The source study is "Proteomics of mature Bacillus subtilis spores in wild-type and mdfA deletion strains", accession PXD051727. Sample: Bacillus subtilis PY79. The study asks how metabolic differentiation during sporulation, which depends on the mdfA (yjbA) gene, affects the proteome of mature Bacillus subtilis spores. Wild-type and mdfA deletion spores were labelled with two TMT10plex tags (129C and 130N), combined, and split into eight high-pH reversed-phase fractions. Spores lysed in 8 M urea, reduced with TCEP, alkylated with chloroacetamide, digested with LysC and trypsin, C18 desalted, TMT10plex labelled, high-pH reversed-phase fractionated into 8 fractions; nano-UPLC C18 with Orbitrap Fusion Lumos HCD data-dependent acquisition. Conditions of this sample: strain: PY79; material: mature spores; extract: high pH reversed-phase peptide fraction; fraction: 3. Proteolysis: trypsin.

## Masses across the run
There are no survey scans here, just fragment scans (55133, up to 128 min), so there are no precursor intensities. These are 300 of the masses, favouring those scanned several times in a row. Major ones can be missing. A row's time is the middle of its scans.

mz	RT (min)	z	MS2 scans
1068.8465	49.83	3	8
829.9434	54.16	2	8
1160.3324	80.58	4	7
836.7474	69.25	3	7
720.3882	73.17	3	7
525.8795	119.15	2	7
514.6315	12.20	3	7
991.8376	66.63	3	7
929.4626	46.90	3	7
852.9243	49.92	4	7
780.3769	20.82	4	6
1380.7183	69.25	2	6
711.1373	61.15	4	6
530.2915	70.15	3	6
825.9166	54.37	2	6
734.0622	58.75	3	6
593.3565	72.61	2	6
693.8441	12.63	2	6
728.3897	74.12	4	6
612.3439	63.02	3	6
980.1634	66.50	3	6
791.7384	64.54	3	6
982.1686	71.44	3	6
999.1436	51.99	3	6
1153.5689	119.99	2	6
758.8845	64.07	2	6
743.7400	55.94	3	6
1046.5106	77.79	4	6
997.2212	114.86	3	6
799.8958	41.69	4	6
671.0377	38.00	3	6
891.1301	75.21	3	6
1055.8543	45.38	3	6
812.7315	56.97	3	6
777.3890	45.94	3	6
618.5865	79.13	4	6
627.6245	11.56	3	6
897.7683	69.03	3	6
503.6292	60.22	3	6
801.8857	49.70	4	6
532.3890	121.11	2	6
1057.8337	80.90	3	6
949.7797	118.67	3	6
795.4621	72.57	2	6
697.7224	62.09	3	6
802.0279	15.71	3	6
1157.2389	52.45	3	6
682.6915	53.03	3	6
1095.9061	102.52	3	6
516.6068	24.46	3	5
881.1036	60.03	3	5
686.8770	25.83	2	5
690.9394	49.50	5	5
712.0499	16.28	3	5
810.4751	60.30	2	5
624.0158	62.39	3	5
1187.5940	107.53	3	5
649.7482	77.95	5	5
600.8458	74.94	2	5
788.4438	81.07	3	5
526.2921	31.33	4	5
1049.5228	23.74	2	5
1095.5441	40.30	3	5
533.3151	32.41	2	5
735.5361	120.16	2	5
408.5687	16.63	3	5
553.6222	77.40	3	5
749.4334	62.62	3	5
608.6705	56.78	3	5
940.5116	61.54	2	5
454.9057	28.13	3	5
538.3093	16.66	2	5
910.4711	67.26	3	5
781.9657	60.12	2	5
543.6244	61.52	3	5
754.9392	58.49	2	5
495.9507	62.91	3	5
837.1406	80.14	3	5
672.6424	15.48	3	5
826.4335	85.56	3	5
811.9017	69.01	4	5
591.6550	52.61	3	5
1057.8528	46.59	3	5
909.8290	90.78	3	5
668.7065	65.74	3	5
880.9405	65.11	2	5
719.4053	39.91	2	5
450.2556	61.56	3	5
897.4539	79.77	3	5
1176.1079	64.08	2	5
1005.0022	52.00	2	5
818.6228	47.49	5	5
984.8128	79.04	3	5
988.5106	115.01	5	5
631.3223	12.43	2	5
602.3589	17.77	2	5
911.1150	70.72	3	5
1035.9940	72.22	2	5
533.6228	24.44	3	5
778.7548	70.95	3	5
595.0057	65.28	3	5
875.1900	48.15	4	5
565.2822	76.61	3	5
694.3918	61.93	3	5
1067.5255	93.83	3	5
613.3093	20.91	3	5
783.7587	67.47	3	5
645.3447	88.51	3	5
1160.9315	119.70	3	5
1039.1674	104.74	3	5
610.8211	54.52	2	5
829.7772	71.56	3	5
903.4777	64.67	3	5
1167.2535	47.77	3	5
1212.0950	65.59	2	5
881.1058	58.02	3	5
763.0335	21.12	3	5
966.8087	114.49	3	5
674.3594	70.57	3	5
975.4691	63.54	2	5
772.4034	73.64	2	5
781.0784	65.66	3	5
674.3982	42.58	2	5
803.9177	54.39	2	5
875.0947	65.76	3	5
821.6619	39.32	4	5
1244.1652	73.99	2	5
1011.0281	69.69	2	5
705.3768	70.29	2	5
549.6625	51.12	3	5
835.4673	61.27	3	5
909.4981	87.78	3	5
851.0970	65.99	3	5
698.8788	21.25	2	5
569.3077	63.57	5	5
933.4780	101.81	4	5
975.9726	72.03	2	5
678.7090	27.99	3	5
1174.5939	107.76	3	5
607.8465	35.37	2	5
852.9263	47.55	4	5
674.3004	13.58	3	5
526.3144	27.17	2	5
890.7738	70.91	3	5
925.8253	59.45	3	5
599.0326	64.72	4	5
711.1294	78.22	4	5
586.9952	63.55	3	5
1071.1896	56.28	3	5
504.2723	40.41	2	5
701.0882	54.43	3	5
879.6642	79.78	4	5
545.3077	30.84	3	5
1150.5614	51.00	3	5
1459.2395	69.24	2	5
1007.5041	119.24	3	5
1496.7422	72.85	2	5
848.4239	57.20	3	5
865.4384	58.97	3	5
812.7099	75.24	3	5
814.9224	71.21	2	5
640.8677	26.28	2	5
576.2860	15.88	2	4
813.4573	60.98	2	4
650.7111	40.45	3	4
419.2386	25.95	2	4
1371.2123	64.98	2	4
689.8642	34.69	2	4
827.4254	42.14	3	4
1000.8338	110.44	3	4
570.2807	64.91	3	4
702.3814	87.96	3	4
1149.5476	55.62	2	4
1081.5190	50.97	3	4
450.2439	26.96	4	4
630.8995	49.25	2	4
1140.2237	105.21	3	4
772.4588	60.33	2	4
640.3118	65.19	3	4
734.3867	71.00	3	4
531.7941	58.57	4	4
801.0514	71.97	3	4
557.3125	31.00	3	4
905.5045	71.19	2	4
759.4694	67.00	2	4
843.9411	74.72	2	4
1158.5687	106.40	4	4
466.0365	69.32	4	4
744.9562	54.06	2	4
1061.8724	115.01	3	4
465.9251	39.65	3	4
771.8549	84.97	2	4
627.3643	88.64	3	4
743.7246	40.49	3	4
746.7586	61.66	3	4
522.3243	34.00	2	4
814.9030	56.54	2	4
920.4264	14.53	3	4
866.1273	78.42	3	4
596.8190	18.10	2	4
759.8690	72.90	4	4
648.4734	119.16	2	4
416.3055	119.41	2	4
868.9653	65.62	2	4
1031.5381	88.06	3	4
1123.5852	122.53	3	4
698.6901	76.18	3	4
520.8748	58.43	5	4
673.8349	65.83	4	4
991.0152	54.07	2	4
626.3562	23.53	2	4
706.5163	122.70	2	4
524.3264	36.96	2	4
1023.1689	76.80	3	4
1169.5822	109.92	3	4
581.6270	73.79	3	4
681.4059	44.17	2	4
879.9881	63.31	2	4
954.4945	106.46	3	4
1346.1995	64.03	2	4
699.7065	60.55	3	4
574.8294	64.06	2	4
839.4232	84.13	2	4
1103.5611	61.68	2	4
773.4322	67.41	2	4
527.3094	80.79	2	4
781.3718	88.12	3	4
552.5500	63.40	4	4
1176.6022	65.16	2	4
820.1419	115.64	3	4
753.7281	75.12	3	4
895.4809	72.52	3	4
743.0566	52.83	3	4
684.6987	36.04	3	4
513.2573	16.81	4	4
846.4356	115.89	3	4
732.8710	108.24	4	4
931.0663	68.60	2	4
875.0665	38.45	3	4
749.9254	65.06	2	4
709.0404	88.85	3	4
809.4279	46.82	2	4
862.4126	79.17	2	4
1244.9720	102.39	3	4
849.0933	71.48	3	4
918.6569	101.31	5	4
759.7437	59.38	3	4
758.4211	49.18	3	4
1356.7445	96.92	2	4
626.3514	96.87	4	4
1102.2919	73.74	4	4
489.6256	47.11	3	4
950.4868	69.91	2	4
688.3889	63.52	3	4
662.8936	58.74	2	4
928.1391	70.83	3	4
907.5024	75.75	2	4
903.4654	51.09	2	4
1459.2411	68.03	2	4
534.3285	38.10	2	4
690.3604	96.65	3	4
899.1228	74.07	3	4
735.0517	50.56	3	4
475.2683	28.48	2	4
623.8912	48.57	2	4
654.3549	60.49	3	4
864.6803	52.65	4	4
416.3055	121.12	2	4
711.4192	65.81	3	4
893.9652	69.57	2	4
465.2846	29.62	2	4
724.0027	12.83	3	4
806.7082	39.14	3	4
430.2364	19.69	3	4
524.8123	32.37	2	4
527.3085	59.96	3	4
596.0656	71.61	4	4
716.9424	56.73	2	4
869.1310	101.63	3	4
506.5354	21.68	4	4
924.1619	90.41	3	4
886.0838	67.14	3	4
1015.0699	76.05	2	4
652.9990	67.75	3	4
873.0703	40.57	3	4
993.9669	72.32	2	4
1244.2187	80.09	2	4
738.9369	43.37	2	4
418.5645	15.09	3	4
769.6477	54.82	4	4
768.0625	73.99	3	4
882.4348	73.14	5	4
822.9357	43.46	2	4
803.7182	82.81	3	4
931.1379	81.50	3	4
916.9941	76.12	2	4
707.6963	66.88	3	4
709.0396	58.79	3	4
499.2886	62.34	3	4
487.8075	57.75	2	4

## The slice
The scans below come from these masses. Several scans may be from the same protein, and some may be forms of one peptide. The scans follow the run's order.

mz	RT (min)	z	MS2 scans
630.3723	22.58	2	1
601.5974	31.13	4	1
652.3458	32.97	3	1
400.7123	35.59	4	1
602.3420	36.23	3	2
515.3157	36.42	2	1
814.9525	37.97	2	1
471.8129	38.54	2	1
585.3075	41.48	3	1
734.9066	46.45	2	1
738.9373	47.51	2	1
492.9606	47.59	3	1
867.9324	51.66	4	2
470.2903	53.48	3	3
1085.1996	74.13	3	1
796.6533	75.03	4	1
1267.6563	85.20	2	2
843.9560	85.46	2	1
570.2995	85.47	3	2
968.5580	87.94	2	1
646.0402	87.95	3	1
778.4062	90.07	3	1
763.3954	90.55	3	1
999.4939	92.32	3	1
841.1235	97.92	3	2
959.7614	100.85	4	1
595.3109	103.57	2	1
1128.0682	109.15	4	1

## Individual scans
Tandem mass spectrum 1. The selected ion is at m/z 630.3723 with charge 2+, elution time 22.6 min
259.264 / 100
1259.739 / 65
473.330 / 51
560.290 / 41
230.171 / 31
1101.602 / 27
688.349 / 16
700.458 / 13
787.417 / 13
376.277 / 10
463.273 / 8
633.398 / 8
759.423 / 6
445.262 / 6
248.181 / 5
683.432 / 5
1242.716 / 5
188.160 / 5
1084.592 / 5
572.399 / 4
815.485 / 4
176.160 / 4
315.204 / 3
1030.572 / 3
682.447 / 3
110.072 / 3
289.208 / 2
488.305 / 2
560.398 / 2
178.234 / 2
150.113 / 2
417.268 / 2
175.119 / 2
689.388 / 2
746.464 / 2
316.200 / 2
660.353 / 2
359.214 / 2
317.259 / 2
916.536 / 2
Proposed sequence: (tmt)-SQN(deam)QVPK(tmt) [99%]
Source protein: Ribonucleoside-diphosphate reductase subunit alpha (nrdE, P50620)
What each peak is: {"y1 +K(tmt)": 376.277, "y2 +P": 473.330, "y3 +V": 572.399, "y4 +Q": 700.458, "y5 +N(deam)": 815.485, "b2 +(tmt)-SQ": 445.262, "b3 +N(deam)": 560.290, "b4 +Q": 688.349, "b5 +V": 787.417, "y4-H2O": 682.447, "y4-NH3": 683.432, "a1": 289.208, "a2": 417.268, "a4": 660.353, "a5": 759.423, "precursor": 1259.739, "cleaved tag": 230.171}

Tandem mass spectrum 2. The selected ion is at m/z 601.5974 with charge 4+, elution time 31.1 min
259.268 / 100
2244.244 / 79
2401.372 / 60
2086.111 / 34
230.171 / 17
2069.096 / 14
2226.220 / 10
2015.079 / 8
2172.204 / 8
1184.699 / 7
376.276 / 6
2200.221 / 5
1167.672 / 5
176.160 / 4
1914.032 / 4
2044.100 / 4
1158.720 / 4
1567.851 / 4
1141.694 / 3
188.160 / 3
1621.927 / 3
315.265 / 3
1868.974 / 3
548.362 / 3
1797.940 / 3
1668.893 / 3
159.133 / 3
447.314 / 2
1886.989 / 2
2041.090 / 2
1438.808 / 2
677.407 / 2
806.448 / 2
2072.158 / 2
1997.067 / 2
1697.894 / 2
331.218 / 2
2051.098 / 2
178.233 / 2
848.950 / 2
Proposed sequence: (tmt)-TYEK(tmt)EEK(tmt)EETAK(tmt) picked at isotope +2 [90%]
Source protein: Penicillin-binding protein 1A/1B (ponA, P39793)
What each peak is: {"y1 +K(tmt)": 376.276, "y2 +A": 447.314, "y3 +T": 548.362, "y4 +E": 677.407, "y5 +E": 806.448, "b1 +(tmt)-T": 331.218, "precursor": 2401.372, "cleaved tag": 230.171}

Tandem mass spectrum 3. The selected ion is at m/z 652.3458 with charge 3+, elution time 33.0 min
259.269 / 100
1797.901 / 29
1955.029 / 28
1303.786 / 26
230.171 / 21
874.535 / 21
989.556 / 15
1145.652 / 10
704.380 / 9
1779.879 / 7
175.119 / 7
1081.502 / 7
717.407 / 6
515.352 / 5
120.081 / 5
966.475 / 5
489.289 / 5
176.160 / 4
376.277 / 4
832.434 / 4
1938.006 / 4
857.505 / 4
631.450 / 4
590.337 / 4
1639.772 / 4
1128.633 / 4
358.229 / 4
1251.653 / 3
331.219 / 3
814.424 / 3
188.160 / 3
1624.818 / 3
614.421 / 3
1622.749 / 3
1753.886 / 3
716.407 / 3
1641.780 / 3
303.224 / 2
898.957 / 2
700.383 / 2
Proposed sequence: (tmt)-TGTTNFDDNEVK(tmt)R [99%]
Source protein: Penicillin-binding protein 1A/1B (ponA, P39793)
What each peak is: {"y1 +R": 175.119, "y3 +VK(tmt)": 631.450, "y5 +NE": 874.535, "y6 +D": 989.556, "y8 +FD": 1251.653, "y12": 1624.818, "b1 +(tmt)-T": 331.219, "b3 +GT": 489.289, "b4 +T": 590.337, "b5 +N": 704.380, "b7 +FD": 966.475, "b8 +D": 1081.502, "y2-NH3": 515.352, "y3-NH3": 614.421, "y5-NH3": 857.505, "a1": 303.224, "precursor": 1955.029, "Imm-F": 120.081, "cleaved tag": 230.171}

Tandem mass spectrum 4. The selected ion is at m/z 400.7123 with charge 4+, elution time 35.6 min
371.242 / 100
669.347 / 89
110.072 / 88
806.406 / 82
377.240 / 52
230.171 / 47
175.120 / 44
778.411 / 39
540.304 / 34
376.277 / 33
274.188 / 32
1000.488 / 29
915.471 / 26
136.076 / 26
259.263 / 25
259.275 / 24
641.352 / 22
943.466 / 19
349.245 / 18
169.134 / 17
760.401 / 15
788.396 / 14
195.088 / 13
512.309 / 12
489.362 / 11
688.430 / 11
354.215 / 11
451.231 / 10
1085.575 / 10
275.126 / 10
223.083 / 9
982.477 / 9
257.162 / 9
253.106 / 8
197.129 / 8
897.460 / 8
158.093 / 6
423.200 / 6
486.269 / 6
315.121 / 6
Proposed sequence: (tmt)-FYEHHGIDPVR picked at isotope +1 [99%]
Source protein: Penicillin-binding protein 1A/1B (ponA, P39793)
What each peak is: {"y1 +R": 175.120, "y2 +V": 274.188, "y3 +P": 371.242, "y4 +D": 486.269, "b1 +(tmt)-F": 377.240, "b2 +Y": 540.304, "b3 +E": 669.347, "b4 +H": 806.406, "b5 +H": 943.466, "b6 +G": 1000.488, "y1-NH3": 158.093, "y2-NH3": 257.162, "y3-NH3": 354.215, "b4-H2O": 788.396, "b6-H2O": 982.477, "a1": 349.245, "a2": 512.309, "a3": 641.352, "a4": 778.411, "a5": 915.471, "int PV-CO": 169.134, "int HG": 195.088, "int PV": 197.129, "int HH": 275.126, "int HGID": 423.200, "Imm-H": 110.072, "Imm-Y": 136.076, "cleaved tag": 230.171}

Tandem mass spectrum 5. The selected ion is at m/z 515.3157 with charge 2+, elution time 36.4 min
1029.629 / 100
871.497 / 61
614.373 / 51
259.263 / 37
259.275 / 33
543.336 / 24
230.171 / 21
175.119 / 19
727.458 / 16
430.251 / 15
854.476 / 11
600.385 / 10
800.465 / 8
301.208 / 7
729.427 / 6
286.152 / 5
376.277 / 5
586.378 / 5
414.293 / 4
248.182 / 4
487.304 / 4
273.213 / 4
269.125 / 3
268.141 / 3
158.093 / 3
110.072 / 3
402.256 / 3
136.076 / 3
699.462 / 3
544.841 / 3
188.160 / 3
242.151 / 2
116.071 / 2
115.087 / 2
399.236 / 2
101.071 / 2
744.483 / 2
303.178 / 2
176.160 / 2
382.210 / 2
Proposed sequence: (tmt)-AELALQR [99%]
Source protein: ATP synthase epsilon chain (atpC, P37812)
What each peak is: {"y1 +R": 175.119, "y2 +Q": 303.178, "y4 +AL": 487.304, "y5 +L": 600.385, "y6 +E": 729.427, "b1 +(tmt)-A": 301.208, "b2 +E": 430.251, "b3 +L": 543.336, "b4 +A": 614.373, "b5 +L": 727.458, "y1-NH3": 158.093, "y2-NH3": 286.152, "y3-NH3": 399.236, "a1": 273.213, "a2": 402.256, "a4": 586.378, "a5": 699.462, "precursor": 1029.629, "Imm-Q": 101.071, "cleaved tag": 230.171}

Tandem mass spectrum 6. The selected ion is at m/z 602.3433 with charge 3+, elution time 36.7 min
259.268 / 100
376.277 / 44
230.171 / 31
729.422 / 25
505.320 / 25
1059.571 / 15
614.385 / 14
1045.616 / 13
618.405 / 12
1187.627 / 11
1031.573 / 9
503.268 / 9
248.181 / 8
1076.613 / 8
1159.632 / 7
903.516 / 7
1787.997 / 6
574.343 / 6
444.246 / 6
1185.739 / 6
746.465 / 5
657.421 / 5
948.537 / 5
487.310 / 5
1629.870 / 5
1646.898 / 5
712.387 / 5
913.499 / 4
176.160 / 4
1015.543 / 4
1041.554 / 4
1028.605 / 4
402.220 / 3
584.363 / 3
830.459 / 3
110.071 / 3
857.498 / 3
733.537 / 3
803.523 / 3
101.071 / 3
Proposed sequence: (tmt)-RLDDTTQQIEK(tmt) [99%]
Source protein: Replication initiation control protein YabA (yabA, P37542)
What each peak is: {"y1 +K(tmt)": 376.277, "y2 +E": 505.320, "y3 +I": 618.405, "y4 +Q": 746.465, "y7 +TTQ": 1076.613, "b3 +(tmt)-RLD": 614.385, "b5 +DT": 830.459, "b7 +TQ": 1059.571, "b8 +Q": 1187.627, "y2-H2O": 487.310, "y5-NH3": 857.498, "b4-NH3": 712.387, "b6-H2O": 913.499, "b7-H2O": 1041.554, "a7": 1031.573, "a8": 1159.632, "Imm-Q": 101.071, "cleaved tag": 230.171}

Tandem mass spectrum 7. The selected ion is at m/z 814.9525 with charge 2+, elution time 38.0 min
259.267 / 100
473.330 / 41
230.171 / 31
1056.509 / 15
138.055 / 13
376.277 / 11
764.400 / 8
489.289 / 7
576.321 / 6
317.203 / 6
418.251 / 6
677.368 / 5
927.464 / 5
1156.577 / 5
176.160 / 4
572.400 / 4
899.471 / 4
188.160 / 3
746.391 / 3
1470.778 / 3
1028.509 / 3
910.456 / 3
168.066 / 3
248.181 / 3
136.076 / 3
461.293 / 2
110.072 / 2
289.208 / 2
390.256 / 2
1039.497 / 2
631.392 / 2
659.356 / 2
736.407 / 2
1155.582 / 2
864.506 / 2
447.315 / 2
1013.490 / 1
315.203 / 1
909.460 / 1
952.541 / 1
Proposed sequence: (tmt)-STASTSYEVPK(tmt) picked at isotope +1 [99%]
Source protein: Penicillin-binding protein 1A/1B (ponA, P39793)
What each peak is: {"y1 +K(tmt)": 376.277, "y2 +P": 473.330, "y3 +V": 572.400, "y5 +YE": 864.506, "b1 +(tmt)-S": 317.203, "b2 +T": 418.251, "b3 +A": 489.289, "b4 +S": 576.321, "b5 +T": 677.368, "b6 +S": 764.400, "b7 +Y": 927.464, "b8 +E": 1056.509, "b9 +V": 1155.582, "b5-H2O": 659.356, "b6-H2O": 746.391, "b7-H2O": 909.460, "a1": 289.208, "a2": 390.256, "a3": 461.293, "a6": 736.407, "a7": 899.471, "a8": 1028.509, "Imm-Y": 136.076, "cleaved tag": 230.171, "b7-H2O M+1": 910.456, "b9 M+1": 1156.577}

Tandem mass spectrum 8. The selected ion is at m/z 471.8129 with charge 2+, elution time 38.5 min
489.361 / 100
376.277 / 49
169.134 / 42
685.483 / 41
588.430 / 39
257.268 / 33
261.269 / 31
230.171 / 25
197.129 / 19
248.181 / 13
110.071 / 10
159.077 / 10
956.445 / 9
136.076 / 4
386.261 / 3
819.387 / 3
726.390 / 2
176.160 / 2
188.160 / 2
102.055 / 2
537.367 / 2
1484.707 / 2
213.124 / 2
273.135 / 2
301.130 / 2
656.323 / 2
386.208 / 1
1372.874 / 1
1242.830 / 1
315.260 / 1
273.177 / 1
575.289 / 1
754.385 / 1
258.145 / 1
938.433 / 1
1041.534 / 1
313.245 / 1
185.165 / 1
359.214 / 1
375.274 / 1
Proposed sequence: TGVPVIK(tmt) [95%]
Source protein: Signal recognition particle receptor FtsY (ftsY, P51835)
What each peak is: {"y1 +K(tmt)": 376.277, "y2 +I": 489.361, "y3 +V": 588.430, "y4 +P": 685.483, "b2 +TG": 159.077, "b3 +V": 258.145, "int VP-CO": 169.134, "int VP": 197.129, "cleaved tag": 230.171}

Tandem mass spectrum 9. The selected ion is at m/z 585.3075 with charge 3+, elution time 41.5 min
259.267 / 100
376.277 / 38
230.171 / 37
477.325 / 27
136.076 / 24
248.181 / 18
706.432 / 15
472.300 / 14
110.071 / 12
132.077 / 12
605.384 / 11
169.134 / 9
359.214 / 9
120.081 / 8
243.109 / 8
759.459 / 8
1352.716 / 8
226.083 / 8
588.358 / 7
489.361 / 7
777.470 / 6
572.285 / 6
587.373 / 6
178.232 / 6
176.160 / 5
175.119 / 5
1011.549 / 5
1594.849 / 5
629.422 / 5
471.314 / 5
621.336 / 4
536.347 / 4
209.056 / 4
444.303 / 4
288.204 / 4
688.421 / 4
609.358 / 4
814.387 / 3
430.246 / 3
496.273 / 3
Proposed sequence: NQPVGGFNYATQTK(tmt) [99%]
Source protein: Penicillin-binding protein 1A/1B (ponA, P39793)
What each peak is: {"y1 +K(tmt)": 376.277, "y2 +T": 477.325, "y3 +Q": 605.384, "y4 +T": 706.432, "y5 +A": 777.470, "b2 +NQ": 243.109, "b8": 814.387, "y3-H2O": 587.373, "y3-NH3": 588.358, "y4-H2O": 688.421, "y5-H2O": 759.459, "b2-NH3": 226.083, "int PVGGFN": 572.285, "Imm-F": 120.081, "Imm-Y": 136.076, "cleaved tag": 230.171}

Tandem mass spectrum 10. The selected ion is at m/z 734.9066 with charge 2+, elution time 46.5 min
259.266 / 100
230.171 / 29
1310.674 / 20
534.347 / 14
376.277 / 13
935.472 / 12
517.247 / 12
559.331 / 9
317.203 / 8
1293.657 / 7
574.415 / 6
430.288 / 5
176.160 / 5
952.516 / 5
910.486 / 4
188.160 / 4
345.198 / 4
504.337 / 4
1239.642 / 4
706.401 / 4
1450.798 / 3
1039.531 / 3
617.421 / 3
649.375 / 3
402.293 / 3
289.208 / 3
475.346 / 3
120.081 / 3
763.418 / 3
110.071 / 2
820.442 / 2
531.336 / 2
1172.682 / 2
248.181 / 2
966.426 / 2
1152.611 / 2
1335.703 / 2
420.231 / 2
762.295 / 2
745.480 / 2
Proposed sequence: (tmt)-SIEFNDGTK(tmt) [99%]
Source protein: Penicillin-binding protein 1A/1B (ponA, P39793)
What each peak is: {"y1 +K(tmt)": 376.277, "y3 +GT": 534.347, "y4 +D": 649.375, "y5 +N": 763.418, "y6 +F": 910.486, "y7 +E": 1039.531, "y8 +I": 1152.611, "b1 +(tmt)-S": 317.203, "b2 +I": 430.288, "b3 +E": 559.331, "b4 +F": 706.401, "b5 +N": 820.442, "b6 +D": 935.472, "a1": 289.208, "a2": 402.293, "a3": 531.336, "Imm-F": 120.081, "cleaved tag": 230.171}

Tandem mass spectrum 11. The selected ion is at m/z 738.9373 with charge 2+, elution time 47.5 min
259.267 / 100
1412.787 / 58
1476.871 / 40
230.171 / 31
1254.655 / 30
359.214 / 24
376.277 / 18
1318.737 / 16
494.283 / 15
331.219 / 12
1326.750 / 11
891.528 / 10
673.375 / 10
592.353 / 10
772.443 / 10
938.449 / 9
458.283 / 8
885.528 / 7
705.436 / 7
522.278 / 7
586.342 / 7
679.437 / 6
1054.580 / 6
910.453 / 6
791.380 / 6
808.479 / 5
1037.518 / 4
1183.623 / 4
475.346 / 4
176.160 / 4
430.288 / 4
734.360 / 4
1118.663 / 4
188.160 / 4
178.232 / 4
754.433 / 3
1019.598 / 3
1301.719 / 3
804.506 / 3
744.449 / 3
Proposed sequence: (tmt)-EVQSVISEK(tmt) [99%]
Source protein: Signal recognition particle receptor FtsY (ftsY, P51835)
What each peak is: {"y1 +K(tmt)": 376.277, "y3 +SE": 592.353, "y4 +I": 705.436, "y5 +V": 804.506, "y7 +QS": 1019.598, "y8 +V": 1118.663, "b1 +(tmt)-E": 359.214, "b2 +V": 458.283, "b3 +Q": 586.342, "b4 +S": 673.375, "b5 +V": 772.443, "b6 +I": 885.528, "b5-H2O": 754.433, "a1": 331.219, "a2": 430.288, "a5": 744.449, "precursor": 1476.871, "cleaved tag": 230.171}

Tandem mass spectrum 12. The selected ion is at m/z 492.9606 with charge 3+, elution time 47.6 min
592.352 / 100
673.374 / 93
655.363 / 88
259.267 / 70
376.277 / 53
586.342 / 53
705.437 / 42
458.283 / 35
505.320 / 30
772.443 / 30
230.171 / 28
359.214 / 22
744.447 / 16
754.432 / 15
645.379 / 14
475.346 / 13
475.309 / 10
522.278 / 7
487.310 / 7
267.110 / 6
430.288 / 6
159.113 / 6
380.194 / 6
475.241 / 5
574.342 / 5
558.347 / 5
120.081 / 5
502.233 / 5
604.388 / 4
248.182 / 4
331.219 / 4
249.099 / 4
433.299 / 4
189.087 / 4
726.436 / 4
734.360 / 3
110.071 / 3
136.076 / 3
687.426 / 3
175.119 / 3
The same neutral mass as scan 11, in a different charge state and at about the same time. Recurring here: scan 11's b1, b2, b3, b4, b5, y1, y3 and y4.
Proposed sequence: (tmt)-EVQSVISEK(tmt) [99%]
Source protein: Signal recognition particle receptor FtsY (ftsY, P51835)
What each peak is: {"y1 +K(tmt)": 376.277, "y2 +E": 505.320, "y3 +S": 592.352, "y4 +I": 705.437, "b1 +(tmt)-E": 359.214, "b2 +V": 458.283, "b3 +Q": 586.342, "b4 +S": 673.374, "b5 +V": 772.443, "y2-H2O": 487.310, "y3-H2O": 574.342, "y4-H2O": 687.426, "b4-H2O": 655.363, "b5-H2O": 754.432, "a1": 331.219, "a2": 430.288, "a3": 558.347, "a4": 645.379, "a5": 744.447, "cleaved tag": 230.171}

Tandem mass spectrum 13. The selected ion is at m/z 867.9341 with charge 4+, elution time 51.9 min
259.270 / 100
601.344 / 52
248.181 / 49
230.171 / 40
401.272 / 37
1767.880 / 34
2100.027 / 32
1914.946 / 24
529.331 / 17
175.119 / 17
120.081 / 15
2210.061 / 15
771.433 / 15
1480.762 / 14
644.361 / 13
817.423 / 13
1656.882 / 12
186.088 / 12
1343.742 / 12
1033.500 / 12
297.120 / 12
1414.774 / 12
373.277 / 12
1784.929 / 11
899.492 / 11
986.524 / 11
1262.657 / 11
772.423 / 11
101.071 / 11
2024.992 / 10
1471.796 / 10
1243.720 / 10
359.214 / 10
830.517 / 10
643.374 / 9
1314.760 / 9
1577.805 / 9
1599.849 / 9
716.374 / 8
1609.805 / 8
Proposed sequence: (tmt)-VDDLQEFDPESYVYGLFSDLVEK(tmt)ADD picked at isotope +2 [35%]
Source protein: Signal recognition particle receptor FtsY (ftsY, P51835), if the peptide is right
What each peak is: {"y11": 1480.762, "b16": 2100.027, "b24++": 1609.805, "Imm-Q": 101.071, "Imm-F": 120.081, "cleaved tag": 230.171}

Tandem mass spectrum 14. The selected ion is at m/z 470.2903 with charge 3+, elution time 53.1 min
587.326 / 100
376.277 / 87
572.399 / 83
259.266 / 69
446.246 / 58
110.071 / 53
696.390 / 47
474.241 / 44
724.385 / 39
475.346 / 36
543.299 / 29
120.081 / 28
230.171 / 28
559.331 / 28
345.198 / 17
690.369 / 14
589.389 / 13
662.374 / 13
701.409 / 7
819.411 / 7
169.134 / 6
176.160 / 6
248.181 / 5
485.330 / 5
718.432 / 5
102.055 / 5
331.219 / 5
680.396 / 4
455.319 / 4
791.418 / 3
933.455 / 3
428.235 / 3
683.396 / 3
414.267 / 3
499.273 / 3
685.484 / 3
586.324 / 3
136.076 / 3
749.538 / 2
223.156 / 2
Proposed sequence: (tmt)-N(deam)ELHIPVK(tmt) [99%]
Source protein: Signal recognition particle receptor FtsY (ftsY, P51835)
What each peak is: {"y1 +K(tmt)": 376.277, "y2 +V": 475.346, "y3 +P": 572.399, "y4 +I": 685.484, "b1 +(tmt)-N(deam)": 345.198, "b2 +E": 474.241, "b3 +L": 587.326, "b4 +H": 724.385, "a2": 446.246, "a3": 559.331, "a4": 696.390, "Imm-E": 102.055, "Imm-H": 110.071, "cleaved tag": 230.171}

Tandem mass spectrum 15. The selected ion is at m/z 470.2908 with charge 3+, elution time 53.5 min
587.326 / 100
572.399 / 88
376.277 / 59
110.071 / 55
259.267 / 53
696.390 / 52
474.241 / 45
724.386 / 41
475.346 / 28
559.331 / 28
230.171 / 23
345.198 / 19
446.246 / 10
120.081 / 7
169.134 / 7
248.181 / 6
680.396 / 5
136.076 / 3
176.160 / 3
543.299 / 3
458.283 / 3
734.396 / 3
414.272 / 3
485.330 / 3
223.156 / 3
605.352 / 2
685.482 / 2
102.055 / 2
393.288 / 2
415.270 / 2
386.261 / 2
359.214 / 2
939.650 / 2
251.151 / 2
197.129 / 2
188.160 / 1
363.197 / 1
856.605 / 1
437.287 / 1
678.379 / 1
Same precursor as scan 14 and at about the same time. Recurring here: scan 14's b1, b2, b3, b4, y1, y2, y3 and y4.
Proposed sequence: (tmt)-N(deam)ELHIPVK(tmt) [99%]
Source protein: Signal recognition particle receptor FtsY (ftsY, P51835)
What each peak is: {"y1 +K(tmt)": 376.277, "y2 +V": 475.346, "y3 +P": 572.399, "y4 +I": 685.482, "b1 +(tmt)-N(deam)": 345.198, "b2 +E": 474.241, "b3 +L": 587.326, "b4 +H": 724.386, "a2": 446.246, "a3": 559.331, "a4": 696.390, "int PV-CO": 169.134, "int PV": 197.129, "int LH-CO": 223.156, "int LH": 251.151, "Imm-E": 102.055, "Imm-H": 110.071, "cleaved tag": 230.171}

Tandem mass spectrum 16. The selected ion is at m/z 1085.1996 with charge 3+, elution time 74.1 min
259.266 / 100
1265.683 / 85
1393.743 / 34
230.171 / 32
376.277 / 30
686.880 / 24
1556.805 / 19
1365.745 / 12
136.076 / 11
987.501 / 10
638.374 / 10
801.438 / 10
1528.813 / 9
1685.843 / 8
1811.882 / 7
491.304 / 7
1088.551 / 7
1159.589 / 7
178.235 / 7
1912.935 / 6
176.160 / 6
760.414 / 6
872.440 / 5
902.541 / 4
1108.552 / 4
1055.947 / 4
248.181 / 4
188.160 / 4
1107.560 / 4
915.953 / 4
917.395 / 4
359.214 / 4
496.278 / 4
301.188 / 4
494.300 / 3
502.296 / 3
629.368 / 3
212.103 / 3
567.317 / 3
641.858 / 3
Proposed sequence: (tmt)-EK(tmt)GETFDQYEGSTYATGEYFDK(tmt) picked at isotope +1 [99%]
Source protein: Ribonucleoside-diphosphate reductase subunit alpha (nrdE, P50620)
What each peak is: {"y1 +K(tmt)": 376.277, "y2 +D": 491.304, "y3 +F": 638.374, "y4 +Y": 801.438, "y6 +GE": 987.501, "y7 +T": 1088.551, "y8 +A": 1159.589, "b1 +(tmt)-E": 359.214, "b4 +K(tmt)GE": 902.541, "b5++ +T": 502.296, "b7 +FD": 1265.683, "b8 +Q": 1393.743, "b9 +Y": 1556.805, "b10 +E": 1685.843, "b6-NH3++": 567.317, "b12-H2O": 1811.882, "b13-H2O": 1912.935, "a8": 1365.745, "a9": 1528.813, "Imm-Y": 136.076, "cleaved tag": 230.171}

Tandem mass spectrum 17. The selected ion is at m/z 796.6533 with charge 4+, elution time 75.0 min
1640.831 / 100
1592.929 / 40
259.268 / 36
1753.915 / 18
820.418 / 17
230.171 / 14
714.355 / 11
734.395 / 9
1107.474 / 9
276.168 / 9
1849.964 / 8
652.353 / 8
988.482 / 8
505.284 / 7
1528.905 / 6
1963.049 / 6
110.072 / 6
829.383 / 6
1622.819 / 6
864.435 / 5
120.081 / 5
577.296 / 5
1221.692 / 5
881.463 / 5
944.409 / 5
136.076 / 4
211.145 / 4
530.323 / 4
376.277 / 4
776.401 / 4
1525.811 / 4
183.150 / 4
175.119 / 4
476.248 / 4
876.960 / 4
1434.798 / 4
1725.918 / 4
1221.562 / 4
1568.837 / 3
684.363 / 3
Proposed sequence: (tmt)-STSFPDK(tmt)SSEDIPLIYDDHTAETR picked at isotope +1 [99%]
Source protein: UPF0354 protein YtpQ (ytpQ, O34496)
What each peak is: {"y1 +R": 175.119, "y2 +T": 276.168, "y4 +AE": 476.248, "y5 +T": 577.296, "y6 +H": 714.355, "y7 +D": 829.383, "y8 +D": 944.409, "y9 +Y": 1107.474, "b3 +(tmt)-STS": 505.284, "b4 +F": 652.353, "b6 +PD": 864.435, "b7 +K(tmt)": 1221.692, "b11++": 820.418, "b12++ +I": 876.960, "b13 +P": 1849.964, "b14 +L": 1963.049, "Imm-H": 110.072, "Imm-F": 120.081, "Imm-Y": 136.076, "cleaved tag": 230.171}

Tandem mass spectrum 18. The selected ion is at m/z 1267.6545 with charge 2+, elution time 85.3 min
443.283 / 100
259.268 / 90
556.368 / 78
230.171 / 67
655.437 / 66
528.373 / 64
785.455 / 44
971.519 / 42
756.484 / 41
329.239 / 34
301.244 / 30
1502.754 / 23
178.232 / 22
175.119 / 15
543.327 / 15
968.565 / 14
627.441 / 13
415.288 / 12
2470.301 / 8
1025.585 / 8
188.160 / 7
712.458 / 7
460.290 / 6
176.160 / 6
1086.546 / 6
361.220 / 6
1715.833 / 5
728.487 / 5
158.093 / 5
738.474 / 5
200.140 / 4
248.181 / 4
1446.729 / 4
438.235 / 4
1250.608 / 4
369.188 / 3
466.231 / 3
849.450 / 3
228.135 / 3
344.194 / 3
Proposed sequence: (tmt)-VNIVTPDGPVYDADIEM(ox)VSVR [99%]
Source protein: ATP synthase epsilon chain (atpC, P37812)
What each peak is: {"y1 +R": 175.119, "y3 +SV": 361.220, "y4 +V": 460.290, "y7 +IEM(ox)": 849.450, "b1 +(tmt)-V": 329.239, "b2 +N": 443.283, "b3 +I": 556.368, "b4 +V": 655.437, "b5 +T": 756.484, "b7 +PD": 968.565, "b8 +G": 1025.585, "y1-NH3": 158.093, "y3-NH3": 344.194, "y5-CH4SO": 543.327, "y7-CH4SO": 785.455, "y9-CH4SO": 971.519, "y10-CH4SO": 1086.546, "y14-CH4SO": 1502.754, "b5-H2O": 738.474, "a1": 301.244, "a2": 415.288, "a3": 528.373, "a4": 627.441, "a5": 728.487, "int NI-CO": 200.140, "int NI": 228.135, "int PDGPV": 466.231, "cleaved tag": 230.171}

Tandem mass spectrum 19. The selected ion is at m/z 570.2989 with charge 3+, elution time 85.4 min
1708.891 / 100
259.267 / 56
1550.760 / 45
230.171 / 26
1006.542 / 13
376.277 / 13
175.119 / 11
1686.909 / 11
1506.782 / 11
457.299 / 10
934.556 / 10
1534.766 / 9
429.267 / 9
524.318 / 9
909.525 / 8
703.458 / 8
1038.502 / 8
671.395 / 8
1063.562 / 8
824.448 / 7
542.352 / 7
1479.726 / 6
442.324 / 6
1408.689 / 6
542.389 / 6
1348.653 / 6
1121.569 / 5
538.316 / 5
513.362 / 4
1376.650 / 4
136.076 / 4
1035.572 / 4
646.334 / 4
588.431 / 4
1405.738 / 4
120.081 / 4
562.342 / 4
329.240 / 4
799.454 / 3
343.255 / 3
Proposed sequence: (tmt)-AGAIEQLEVWGER, carrying a sodium ion in place of a proton (+21.982 Da) at an undetermined site [90%]
Source protein: Signal recognition particle receptor FtsY (ftsY, P51835)
What each peak is: {"y1 +R": 175.119, "y5": 646.334, "y8 +QLE(na)": 1038.502, "y12": 1408.689, "b3 +(tmt)-AGA": 429.267, "b4 +I": 542.352, "b5 +E": 671.395, "b6 +Q": 799.454, "b8 +LE(na)": 1063.562, "b11 +VWG": 1405.738, "b12 +E": 1534.766, "a8": 1035.572, "a12": 1506.782, "precursor": 1708.891, "cleaved tag": 230.171}

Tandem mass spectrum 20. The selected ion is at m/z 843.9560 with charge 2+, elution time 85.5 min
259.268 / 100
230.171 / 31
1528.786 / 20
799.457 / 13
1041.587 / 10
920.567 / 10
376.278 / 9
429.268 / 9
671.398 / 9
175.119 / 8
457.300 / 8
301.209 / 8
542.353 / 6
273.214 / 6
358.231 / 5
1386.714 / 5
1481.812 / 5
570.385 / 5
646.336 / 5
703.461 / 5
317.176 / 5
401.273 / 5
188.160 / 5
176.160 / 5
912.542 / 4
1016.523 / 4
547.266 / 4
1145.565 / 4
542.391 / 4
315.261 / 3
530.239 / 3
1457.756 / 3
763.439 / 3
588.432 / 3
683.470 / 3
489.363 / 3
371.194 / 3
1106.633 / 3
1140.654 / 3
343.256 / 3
Compared with scan 19, this peptide measures about 21.98 Da lighter. The peaks in common include that scan's b3, b4, b5, b6, y1 and y5. Moved by the same mass: that scan's b8 to 1041.587, y8 to 1016.523, y12 to 1386.714.
Proposed sequence: (tmt)-AGAIEQLEVWGER [99%]
Source protein: Signal recognition particle receptor FtsY (ftsY, P51835)
What each peak is: {"y1 +R": 175.119, "y4 +WGE": 547.266, "y5 +V": 646.336, "y8 +QLE": 1016.523, "y9 +E": 1145.565, "y12 +GAI": 1386.714, "b1 +(tmt)-A": 301.209, "b2 +G": 358.231, "b3 +A": 429.268, "b4 +I": 542.353, "b5 +E": 671.398, "b6 +Q": 799.457, "b7 +L": 912.542, "b8 +E": 1041.587, "b9 +V": 1140.654, "y4-NH3": 530.239, "a1": 273.214, "a3": 401.273, "int IEQ": 371.194, "cleaved tag": 230.171}

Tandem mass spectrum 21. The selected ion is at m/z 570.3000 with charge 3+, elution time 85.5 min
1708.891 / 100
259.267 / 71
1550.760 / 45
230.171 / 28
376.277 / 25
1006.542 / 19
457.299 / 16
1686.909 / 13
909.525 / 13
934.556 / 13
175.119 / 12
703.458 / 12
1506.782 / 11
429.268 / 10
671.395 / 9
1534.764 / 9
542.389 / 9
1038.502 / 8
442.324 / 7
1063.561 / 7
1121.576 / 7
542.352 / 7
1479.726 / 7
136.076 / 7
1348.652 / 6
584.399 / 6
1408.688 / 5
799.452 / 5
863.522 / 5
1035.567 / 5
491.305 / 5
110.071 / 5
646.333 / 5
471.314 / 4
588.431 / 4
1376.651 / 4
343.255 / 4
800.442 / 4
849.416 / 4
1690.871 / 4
Proposed sequence: no reliable match

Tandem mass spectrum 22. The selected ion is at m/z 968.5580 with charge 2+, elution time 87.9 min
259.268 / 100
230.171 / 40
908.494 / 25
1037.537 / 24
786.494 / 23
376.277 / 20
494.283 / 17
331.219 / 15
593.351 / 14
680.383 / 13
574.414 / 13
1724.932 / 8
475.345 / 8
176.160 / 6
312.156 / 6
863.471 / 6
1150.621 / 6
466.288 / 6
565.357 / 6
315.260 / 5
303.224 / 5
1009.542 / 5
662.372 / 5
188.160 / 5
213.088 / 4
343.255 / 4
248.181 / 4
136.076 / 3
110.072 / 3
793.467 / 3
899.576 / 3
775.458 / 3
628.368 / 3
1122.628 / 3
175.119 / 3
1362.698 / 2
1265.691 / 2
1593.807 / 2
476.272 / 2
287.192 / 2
Proposed sequence: (tmt)-TYVSIDEIPDVVK(tmt) [99%]
Source protein: Penicillin-binding protein 1A/1B (ponA, P39793)
What each peak is: {"y1 +K(tmt)": 376.277, "y2 +V": 475.345, "y3 +V": 574.414, "y5 +PD": 786.494, "y6 +I": 899.576, "b1 +(tmt)-T": 331.219, "b2 +Y": 494.283, "b3 +V": 593.351, "b4 +S": 680.383, "b5 +I": 793.467, "b6 +D": 908.494, "b7 +E": 1037.537, "b8 +I": 1150.621, "b10 +PD": 1362.698, "b2-H2O": 476.272, "b4-H2O": 662.372, "b5-H2O": 775.458, "a1": 303.224, "a2": 466.288, "a3": 565.357, "a7": 1009.542, "a8": 1122.628, "int PD": 213.088, "int PDV": 312.156, "Imm-Y": 136.076, "cleaved tag": 230.171}

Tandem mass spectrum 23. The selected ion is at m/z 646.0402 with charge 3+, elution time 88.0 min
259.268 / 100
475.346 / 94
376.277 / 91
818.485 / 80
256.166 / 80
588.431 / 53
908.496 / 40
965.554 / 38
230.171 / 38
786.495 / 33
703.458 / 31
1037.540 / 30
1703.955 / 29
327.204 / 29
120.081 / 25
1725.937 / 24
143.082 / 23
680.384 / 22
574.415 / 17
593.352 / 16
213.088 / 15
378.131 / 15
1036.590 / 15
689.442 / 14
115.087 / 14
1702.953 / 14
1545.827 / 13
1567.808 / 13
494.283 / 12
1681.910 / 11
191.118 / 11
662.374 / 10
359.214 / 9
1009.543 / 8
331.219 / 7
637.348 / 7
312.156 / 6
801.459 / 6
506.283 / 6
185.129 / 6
Same neutral mass as scan 22, in a different charge state and at about the same time. Recurring here: that scan's b3, b4, b6, b7, y1, y2, y3 and y5.
Proposed sequence: (tmt)-TYVSIDEIPDVVK(tmt) [99%]
Source protein: Penicillin-binding protein 1A/1B (ponA, P39793)
What each peak is: {"y1 +K(tmt)": 376.277, "y2 +V": 475.346, "y3 +V": 574.415, "y4 +D": 689.442, "y5 +P": 786.495, "b1 +(tmt)-T": 331.219, "b2 +Y": 494.283, "b3 +V": 593.352, "b4 +S": 680.384, "b6 +ID": 908.496, "b7 +E": 1037.540, "b4-H2O": 662.374, "a7": 1009.543, "int PDV": 312.156, "cleaved tag": 230.171}

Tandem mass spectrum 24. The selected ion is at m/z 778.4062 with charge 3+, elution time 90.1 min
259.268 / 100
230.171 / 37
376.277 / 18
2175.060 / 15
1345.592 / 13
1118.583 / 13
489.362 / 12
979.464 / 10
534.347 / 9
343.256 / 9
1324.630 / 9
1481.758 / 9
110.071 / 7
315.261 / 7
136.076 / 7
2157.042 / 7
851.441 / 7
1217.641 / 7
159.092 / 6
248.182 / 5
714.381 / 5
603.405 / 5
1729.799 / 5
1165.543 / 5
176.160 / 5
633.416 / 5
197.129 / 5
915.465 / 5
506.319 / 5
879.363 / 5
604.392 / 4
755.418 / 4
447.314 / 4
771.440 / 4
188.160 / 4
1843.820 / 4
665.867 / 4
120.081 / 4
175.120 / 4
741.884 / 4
Proposed sequence: (tmt)-EVPEAPHEVLLALDATTGQN [70%]
Source protein: Signal recognition particle receptor FtsY (ftsY, P51835), if the peptide is right
What each peak is: {"y14": 1481.758, "b5": 755.418, "b8 +PHE": 1118.583, "b9 +V": 1217.641, "b10++ +L": 665.867, "Imm-H": 110.071, "cleaved tag": 230.171}

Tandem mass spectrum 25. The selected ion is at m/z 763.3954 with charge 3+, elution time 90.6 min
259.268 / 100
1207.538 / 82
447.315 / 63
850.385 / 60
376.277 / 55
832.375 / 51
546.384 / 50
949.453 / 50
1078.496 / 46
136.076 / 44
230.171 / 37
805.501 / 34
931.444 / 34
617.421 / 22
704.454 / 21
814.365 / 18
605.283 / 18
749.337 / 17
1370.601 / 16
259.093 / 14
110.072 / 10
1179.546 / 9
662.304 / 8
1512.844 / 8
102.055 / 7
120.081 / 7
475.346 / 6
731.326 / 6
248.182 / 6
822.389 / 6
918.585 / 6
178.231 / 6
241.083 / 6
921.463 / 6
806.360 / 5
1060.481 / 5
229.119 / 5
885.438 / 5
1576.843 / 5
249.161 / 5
Proposed sequence: not identified

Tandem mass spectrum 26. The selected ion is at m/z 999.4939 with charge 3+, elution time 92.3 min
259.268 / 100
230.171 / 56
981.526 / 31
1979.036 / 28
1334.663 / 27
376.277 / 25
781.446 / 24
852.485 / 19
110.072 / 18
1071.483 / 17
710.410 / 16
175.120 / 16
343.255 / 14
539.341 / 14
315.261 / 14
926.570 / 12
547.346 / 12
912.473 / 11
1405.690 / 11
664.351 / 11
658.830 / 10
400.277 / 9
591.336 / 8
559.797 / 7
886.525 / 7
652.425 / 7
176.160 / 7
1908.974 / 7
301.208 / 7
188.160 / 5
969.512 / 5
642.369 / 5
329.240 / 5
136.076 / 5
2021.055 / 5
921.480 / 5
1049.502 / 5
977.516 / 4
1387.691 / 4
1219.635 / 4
Proposed sequence: (tmt)-AVFYAAEHTDAAEAGFDDSFIYK(tmt) [99%]
Source protein: Guanine deaminase (guaD, O34598)
What each peak is: {"y1 +K(tmt)": 376.277, "y2 +Y": 539.341, "y3 +I": 652.425, "y5 +SF": 886.525, "b1 +(tmt)-A": 301.208, "b2 +V": 400.277, "b3 +F": 547.346, "b4 +Y": 710.410, "b5 +A": 781.446, "b6 +A": 852.485, "b7 +E": 981.526, "b8++ +H": 559.797, "b9 +T": 1219.635, "b10 +D": 1334.663, "b11 +A": 1405.690, "b10-H2O++": 658.830, "b11-H2O": 1387.691, "Imm-H": 110.072, "Imm-Y": 136.076, "cleaved tag": 230.171}

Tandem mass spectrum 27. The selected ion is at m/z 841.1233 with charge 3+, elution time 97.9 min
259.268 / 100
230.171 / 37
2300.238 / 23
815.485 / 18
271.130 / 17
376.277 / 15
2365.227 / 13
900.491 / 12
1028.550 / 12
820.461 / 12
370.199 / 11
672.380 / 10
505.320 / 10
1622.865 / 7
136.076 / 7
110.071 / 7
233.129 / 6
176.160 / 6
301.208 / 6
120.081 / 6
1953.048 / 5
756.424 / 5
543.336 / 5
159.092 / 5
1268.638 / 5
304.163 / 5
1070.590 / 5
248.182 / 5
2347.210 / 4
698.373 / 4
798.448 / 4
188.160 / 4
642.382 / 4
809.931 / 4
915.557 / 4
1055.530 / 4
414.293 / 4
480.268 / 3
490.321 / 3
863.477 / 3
Proposed sequence: (tmt)-YSAFVEEVM(ox)K(tmt)EIDEK(tmt) picked at isotope +1 [85%]
Source protein: Penicillin-binding protein 1A/1B (ponA, P39793)
What each peak is: {"y1 +K(tmt)": 376.277, "y2 +E": 505.320, "b2 +(tmt)-YS": 480.268, "b4 +AF": 698.373, "b7 +VEE": 1055.530, "y12-NH3": 1953.048, "Imm-F": 120.081, "Imm-Y": 136.076, "cleaved tag": 230.171}

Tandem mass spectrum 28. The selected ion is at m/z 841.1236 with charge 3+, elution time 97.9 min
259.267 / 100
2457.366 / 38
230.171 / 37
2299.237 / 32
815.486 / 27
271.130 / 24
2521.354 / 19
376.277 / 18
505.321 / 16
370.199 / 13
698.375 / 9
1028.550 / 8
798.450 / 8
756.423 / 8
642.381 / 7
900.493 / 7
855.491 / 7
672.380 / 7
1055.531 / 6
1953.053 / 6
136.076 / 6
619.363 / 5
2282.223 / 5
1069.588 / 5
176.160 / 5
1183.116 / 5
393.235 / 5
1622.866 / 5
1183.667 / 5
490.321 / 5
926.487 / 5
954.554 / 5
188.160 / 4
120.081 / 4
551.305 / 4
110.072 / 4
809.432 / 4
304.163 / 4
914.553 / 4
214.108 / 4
Proposed sequence: (tmt)-YSAFVEEVM(ox)K(tmt)EIDEK(tmt) picked at isotope +1 [99%]
Source protein: Penicillin-binding protein 1A/1B (ponA, P39793)
What each peak is: {"y1 +K(tmt)": 376.277, "y2 +E": 505.321, "b1 +(tmt)-Y": 393.235, "b3 +SA": 551.305, "b4 +F": 698.375, "b6 +VE": 926.487, "b7 +E": 1055.531, "y12-NH3": 1953.053, "Imm-F": 120.081, "Imm-Y": 136.076, "cleaved tag": 230.171}

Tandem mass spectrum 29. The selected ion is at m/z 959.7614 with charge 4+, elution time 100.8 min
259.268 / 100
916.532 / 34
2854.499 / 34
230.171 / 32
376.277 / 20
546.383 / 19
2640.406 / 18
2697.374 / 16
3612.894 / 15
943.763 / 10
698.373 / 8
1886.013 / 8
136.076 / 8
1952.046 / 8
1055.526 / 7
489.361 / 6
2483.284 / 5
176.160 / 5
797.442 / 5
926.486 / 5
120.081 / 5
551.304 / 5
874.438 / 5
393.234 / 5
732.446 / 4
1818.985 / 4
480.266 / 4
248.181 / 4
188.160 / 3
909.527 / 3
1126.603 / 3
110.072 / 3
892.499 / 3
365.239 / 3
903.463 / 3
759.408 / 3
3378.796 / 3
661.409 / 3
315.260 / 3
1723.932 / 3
Proposed sequence: (tmt)-YSAFVEEVM(ox)K(tmt)EIDEK(tmt)SDVDPSADGLK(tmt) picked at isotope +2 [99%]
Source protein: Penicillin-binding protein 1A/1B (ponA, P39793)
What each peak is: {"y1 +K(tmt)": 376.277, "y2 +L": 489.361, "y3 +G": 546.383, "y4 +D": 661.409, "y5 +A": 732.446, "y7 +PS": 916.532, "y13": 1818.985, "b1 +(tmt)-Y": 393.234, "b2 +S": 480.266, "b3 +A": 551.304, "b4 +F": 698.373, "b5 +V": 797.442, "b6 +E": 926.486, "b7 +E": 1055.526, "b11-CH4SO": 1723.932, "b13-CH4SO": 1952.046, "b17-CH4SO": 2640.406, "b19-CH4SO": 2854.499, "a1": 365.239, "Imm-F": 120.081, "Imm-Y": 136.076, "cleaved tag": 230.171}

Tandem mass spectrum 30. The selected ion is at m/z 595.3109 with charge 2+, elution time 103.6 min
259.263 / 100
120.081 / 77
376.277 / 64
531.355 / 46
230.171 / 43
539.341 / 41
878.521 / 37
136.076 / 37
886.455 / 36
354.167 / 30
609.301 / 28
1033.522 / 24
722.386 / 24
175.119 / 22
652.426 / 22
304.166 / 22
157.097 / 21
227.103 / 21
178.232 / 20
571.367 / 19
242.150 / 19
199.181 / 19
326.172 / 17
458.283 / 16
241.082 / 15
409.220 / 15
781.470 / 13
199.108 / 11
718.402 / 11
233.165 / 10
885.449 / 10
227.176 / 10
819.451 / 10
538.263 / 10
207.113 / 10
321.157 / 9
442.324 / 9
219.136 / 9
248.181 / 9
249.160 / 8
Proposed sequence: not identified

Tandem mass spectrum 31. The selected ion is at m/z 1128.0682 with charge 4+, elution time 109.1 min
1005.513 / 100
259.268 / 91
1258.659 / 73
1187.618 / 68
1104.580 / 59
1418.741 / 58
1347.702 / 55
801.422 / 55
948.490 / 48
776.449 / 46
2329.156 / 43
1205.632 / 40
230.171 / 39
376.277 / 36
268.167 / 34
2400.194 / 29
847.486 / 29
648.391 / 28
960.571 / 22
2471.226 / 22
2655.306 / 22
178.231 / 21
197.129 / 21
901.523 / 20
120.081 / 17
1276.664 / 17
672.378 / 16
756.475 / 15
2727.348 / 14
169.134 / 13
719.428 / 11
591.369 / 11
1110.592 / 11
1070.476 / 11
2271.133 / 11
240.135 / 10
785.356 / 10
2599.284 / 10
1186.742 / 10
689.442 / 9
Proposed sequence: (tmt)-M(ox)NM(ox)FIGDILEEYNQNDWYELNK(tmt)DELPDLAEK(tmt) [60%]
Source protein: Thioredoxin-like protein YdbP (ydbP, P96611), if the peptide is right
What each peak is: {"y1 +K(tmt)": 376.277, "y4 +LAE": 689.442, "y6 +PD": 901.523, "b4": 785.356, "Imm-F": 120.081, "cleaved tag": 230.171}

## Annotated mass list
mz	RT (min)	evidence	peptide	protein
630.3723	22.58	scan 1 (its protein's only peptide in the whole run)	(tmt)-SQN(deam)QVPK(tmt)	nrdE (rests on one peptide)
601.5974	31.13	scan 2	(tmt)-TYEK(tmt)EEK(tmt)EETAK(tmt) picked at isotope +2	ponA
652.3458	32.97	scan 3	(tmt)-TGTTNFDDNEVK(tmt)R	ponA
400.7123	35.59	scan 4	(tmt)-FYEHHGIDPVR picked at isotope +1	ponA
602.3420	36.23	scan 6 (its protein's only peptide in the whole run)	(tmt)-RLDDTTQQIEK(tmt)	yabA (rests on one peptide)
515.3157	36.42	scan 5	(tmt)-AELALQR	atpC
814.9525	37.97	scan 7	(tmt)-STASTSYEVPK(tmt) picked at isotope +1	ponA
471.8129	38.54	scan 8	TGVPVIK(tmt)	ftsY
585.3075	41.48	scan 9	NQPVGGFNYATQTK(tmt)	ponA
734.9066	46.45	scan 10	(tmt)-SIEFNDGTK(tmt)	ponA
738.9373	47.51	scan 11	(tmt)-EVQSVISEK(tmt)	ftsY
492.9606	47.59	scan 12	(tmt)-EVQSVISEK(tmt)	ftsY
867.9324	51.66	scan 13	(tmt)-VDDLQEFDPESYVYGLFSDLVEK(tmt)ADD picked at isotope +2 (only a guess)	ftsY, if the peptide is right
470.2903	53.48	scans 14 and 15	(tmt)-N(deam)ELHIPVK(tmt)	ftsY
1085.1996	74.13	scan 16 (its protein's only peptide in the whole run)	(tmt)-EK(tmt)GETFDQYEGSTYATGEYFDK(tmt) picked at isotope +1	nrdE (rests on one peptide)
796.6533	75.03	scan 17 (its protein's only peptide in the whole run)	(tmt)-STSFPDK(tmt)SSEDIPLIYDDHTAETR picked at isotope +1	ytpQ (rests on one peptide)
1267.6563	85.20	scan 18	(tmt)-VNIVTPDGPVYDADIEM(ox)VSVR	atpC
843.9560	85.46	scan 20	(tmt)-AGAIEQLEVWGER	ftsY
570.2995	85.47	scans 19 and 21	(tmt)-AGAIEQLEVWGER with a sodium ion in place of a proton (+21.982 Da); the site is not settled	ftsY
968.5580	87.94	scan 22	(tmt)-TYVSIDEIPDVVK(tmt)	ponA
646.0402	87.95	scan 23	(tmt)-TYVSIDEIPDVVK(tmt)	ponA
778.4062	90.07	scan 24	(tmt)-EVPEAPHEVLLALDATTGQN (uncertain)	ftsY, if the peptide is right
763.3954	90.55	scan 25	not assigned	-
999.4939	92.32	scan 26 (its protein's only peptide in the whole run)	(tmt)-AVFYAAEHTDAAEAGFDDSFIYK(tmt)	guaD (rests on one peptide)
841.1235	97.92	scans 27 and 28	(tmt)-YSAFVEEVM(ox)K(tmt)EIDEK(tmt) picked at isotope +1	ponA
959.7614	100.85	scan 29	(tmt)-YSAFVEEVM(ox)K(tmt)EIDEK(tmt)SDVDPSADGLK(tmt) picked at isotope +2	ponA
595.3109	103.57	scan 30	not assigned	-
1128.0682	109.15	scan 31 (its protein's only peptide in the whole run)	(tmt)-M(ox)NM(ox)FIGDILEEYNQNDWYELNK(tmt)DELPDLAEK(tmt) (uncertain)	ydbP, if the peptide is right (rests on one peptide)

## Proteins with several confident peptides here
- Scans 1 and 16: 2 peptides of Ribonucleoside-diphosphate reductase subunit alpha (nrdE, P50620). These scans cover residues 2-8 and 509-530 of its 700 residues.
- Scans 2, 3, 4, 7, 9, 10, 22, 23, 27, 28 and 29: 9 peptides of Penicillin-binding protein 1A/1B (ponA, P39793). These scans cover residues 96-108, 119-129, 297-322, 372-385, 520-528, 574-586, 697-708 and 781-791 of its 914 residues.
- Scans 5 and 18: 2 peptides of ATP synthase epsilon chain (atpC, P37812). These scans cover residues 6-26 and 116-122 of its 132 residues.
- Scans 8, 11, 12, 14, 15, 19 and 20: 4 peptides of Signal recognition particle receptor FtsY (ftsY, P51835). These scans cover residues 90-98, 161-180 and 289-296 of its 329 residues. Scans 13 and 24 may belong here too.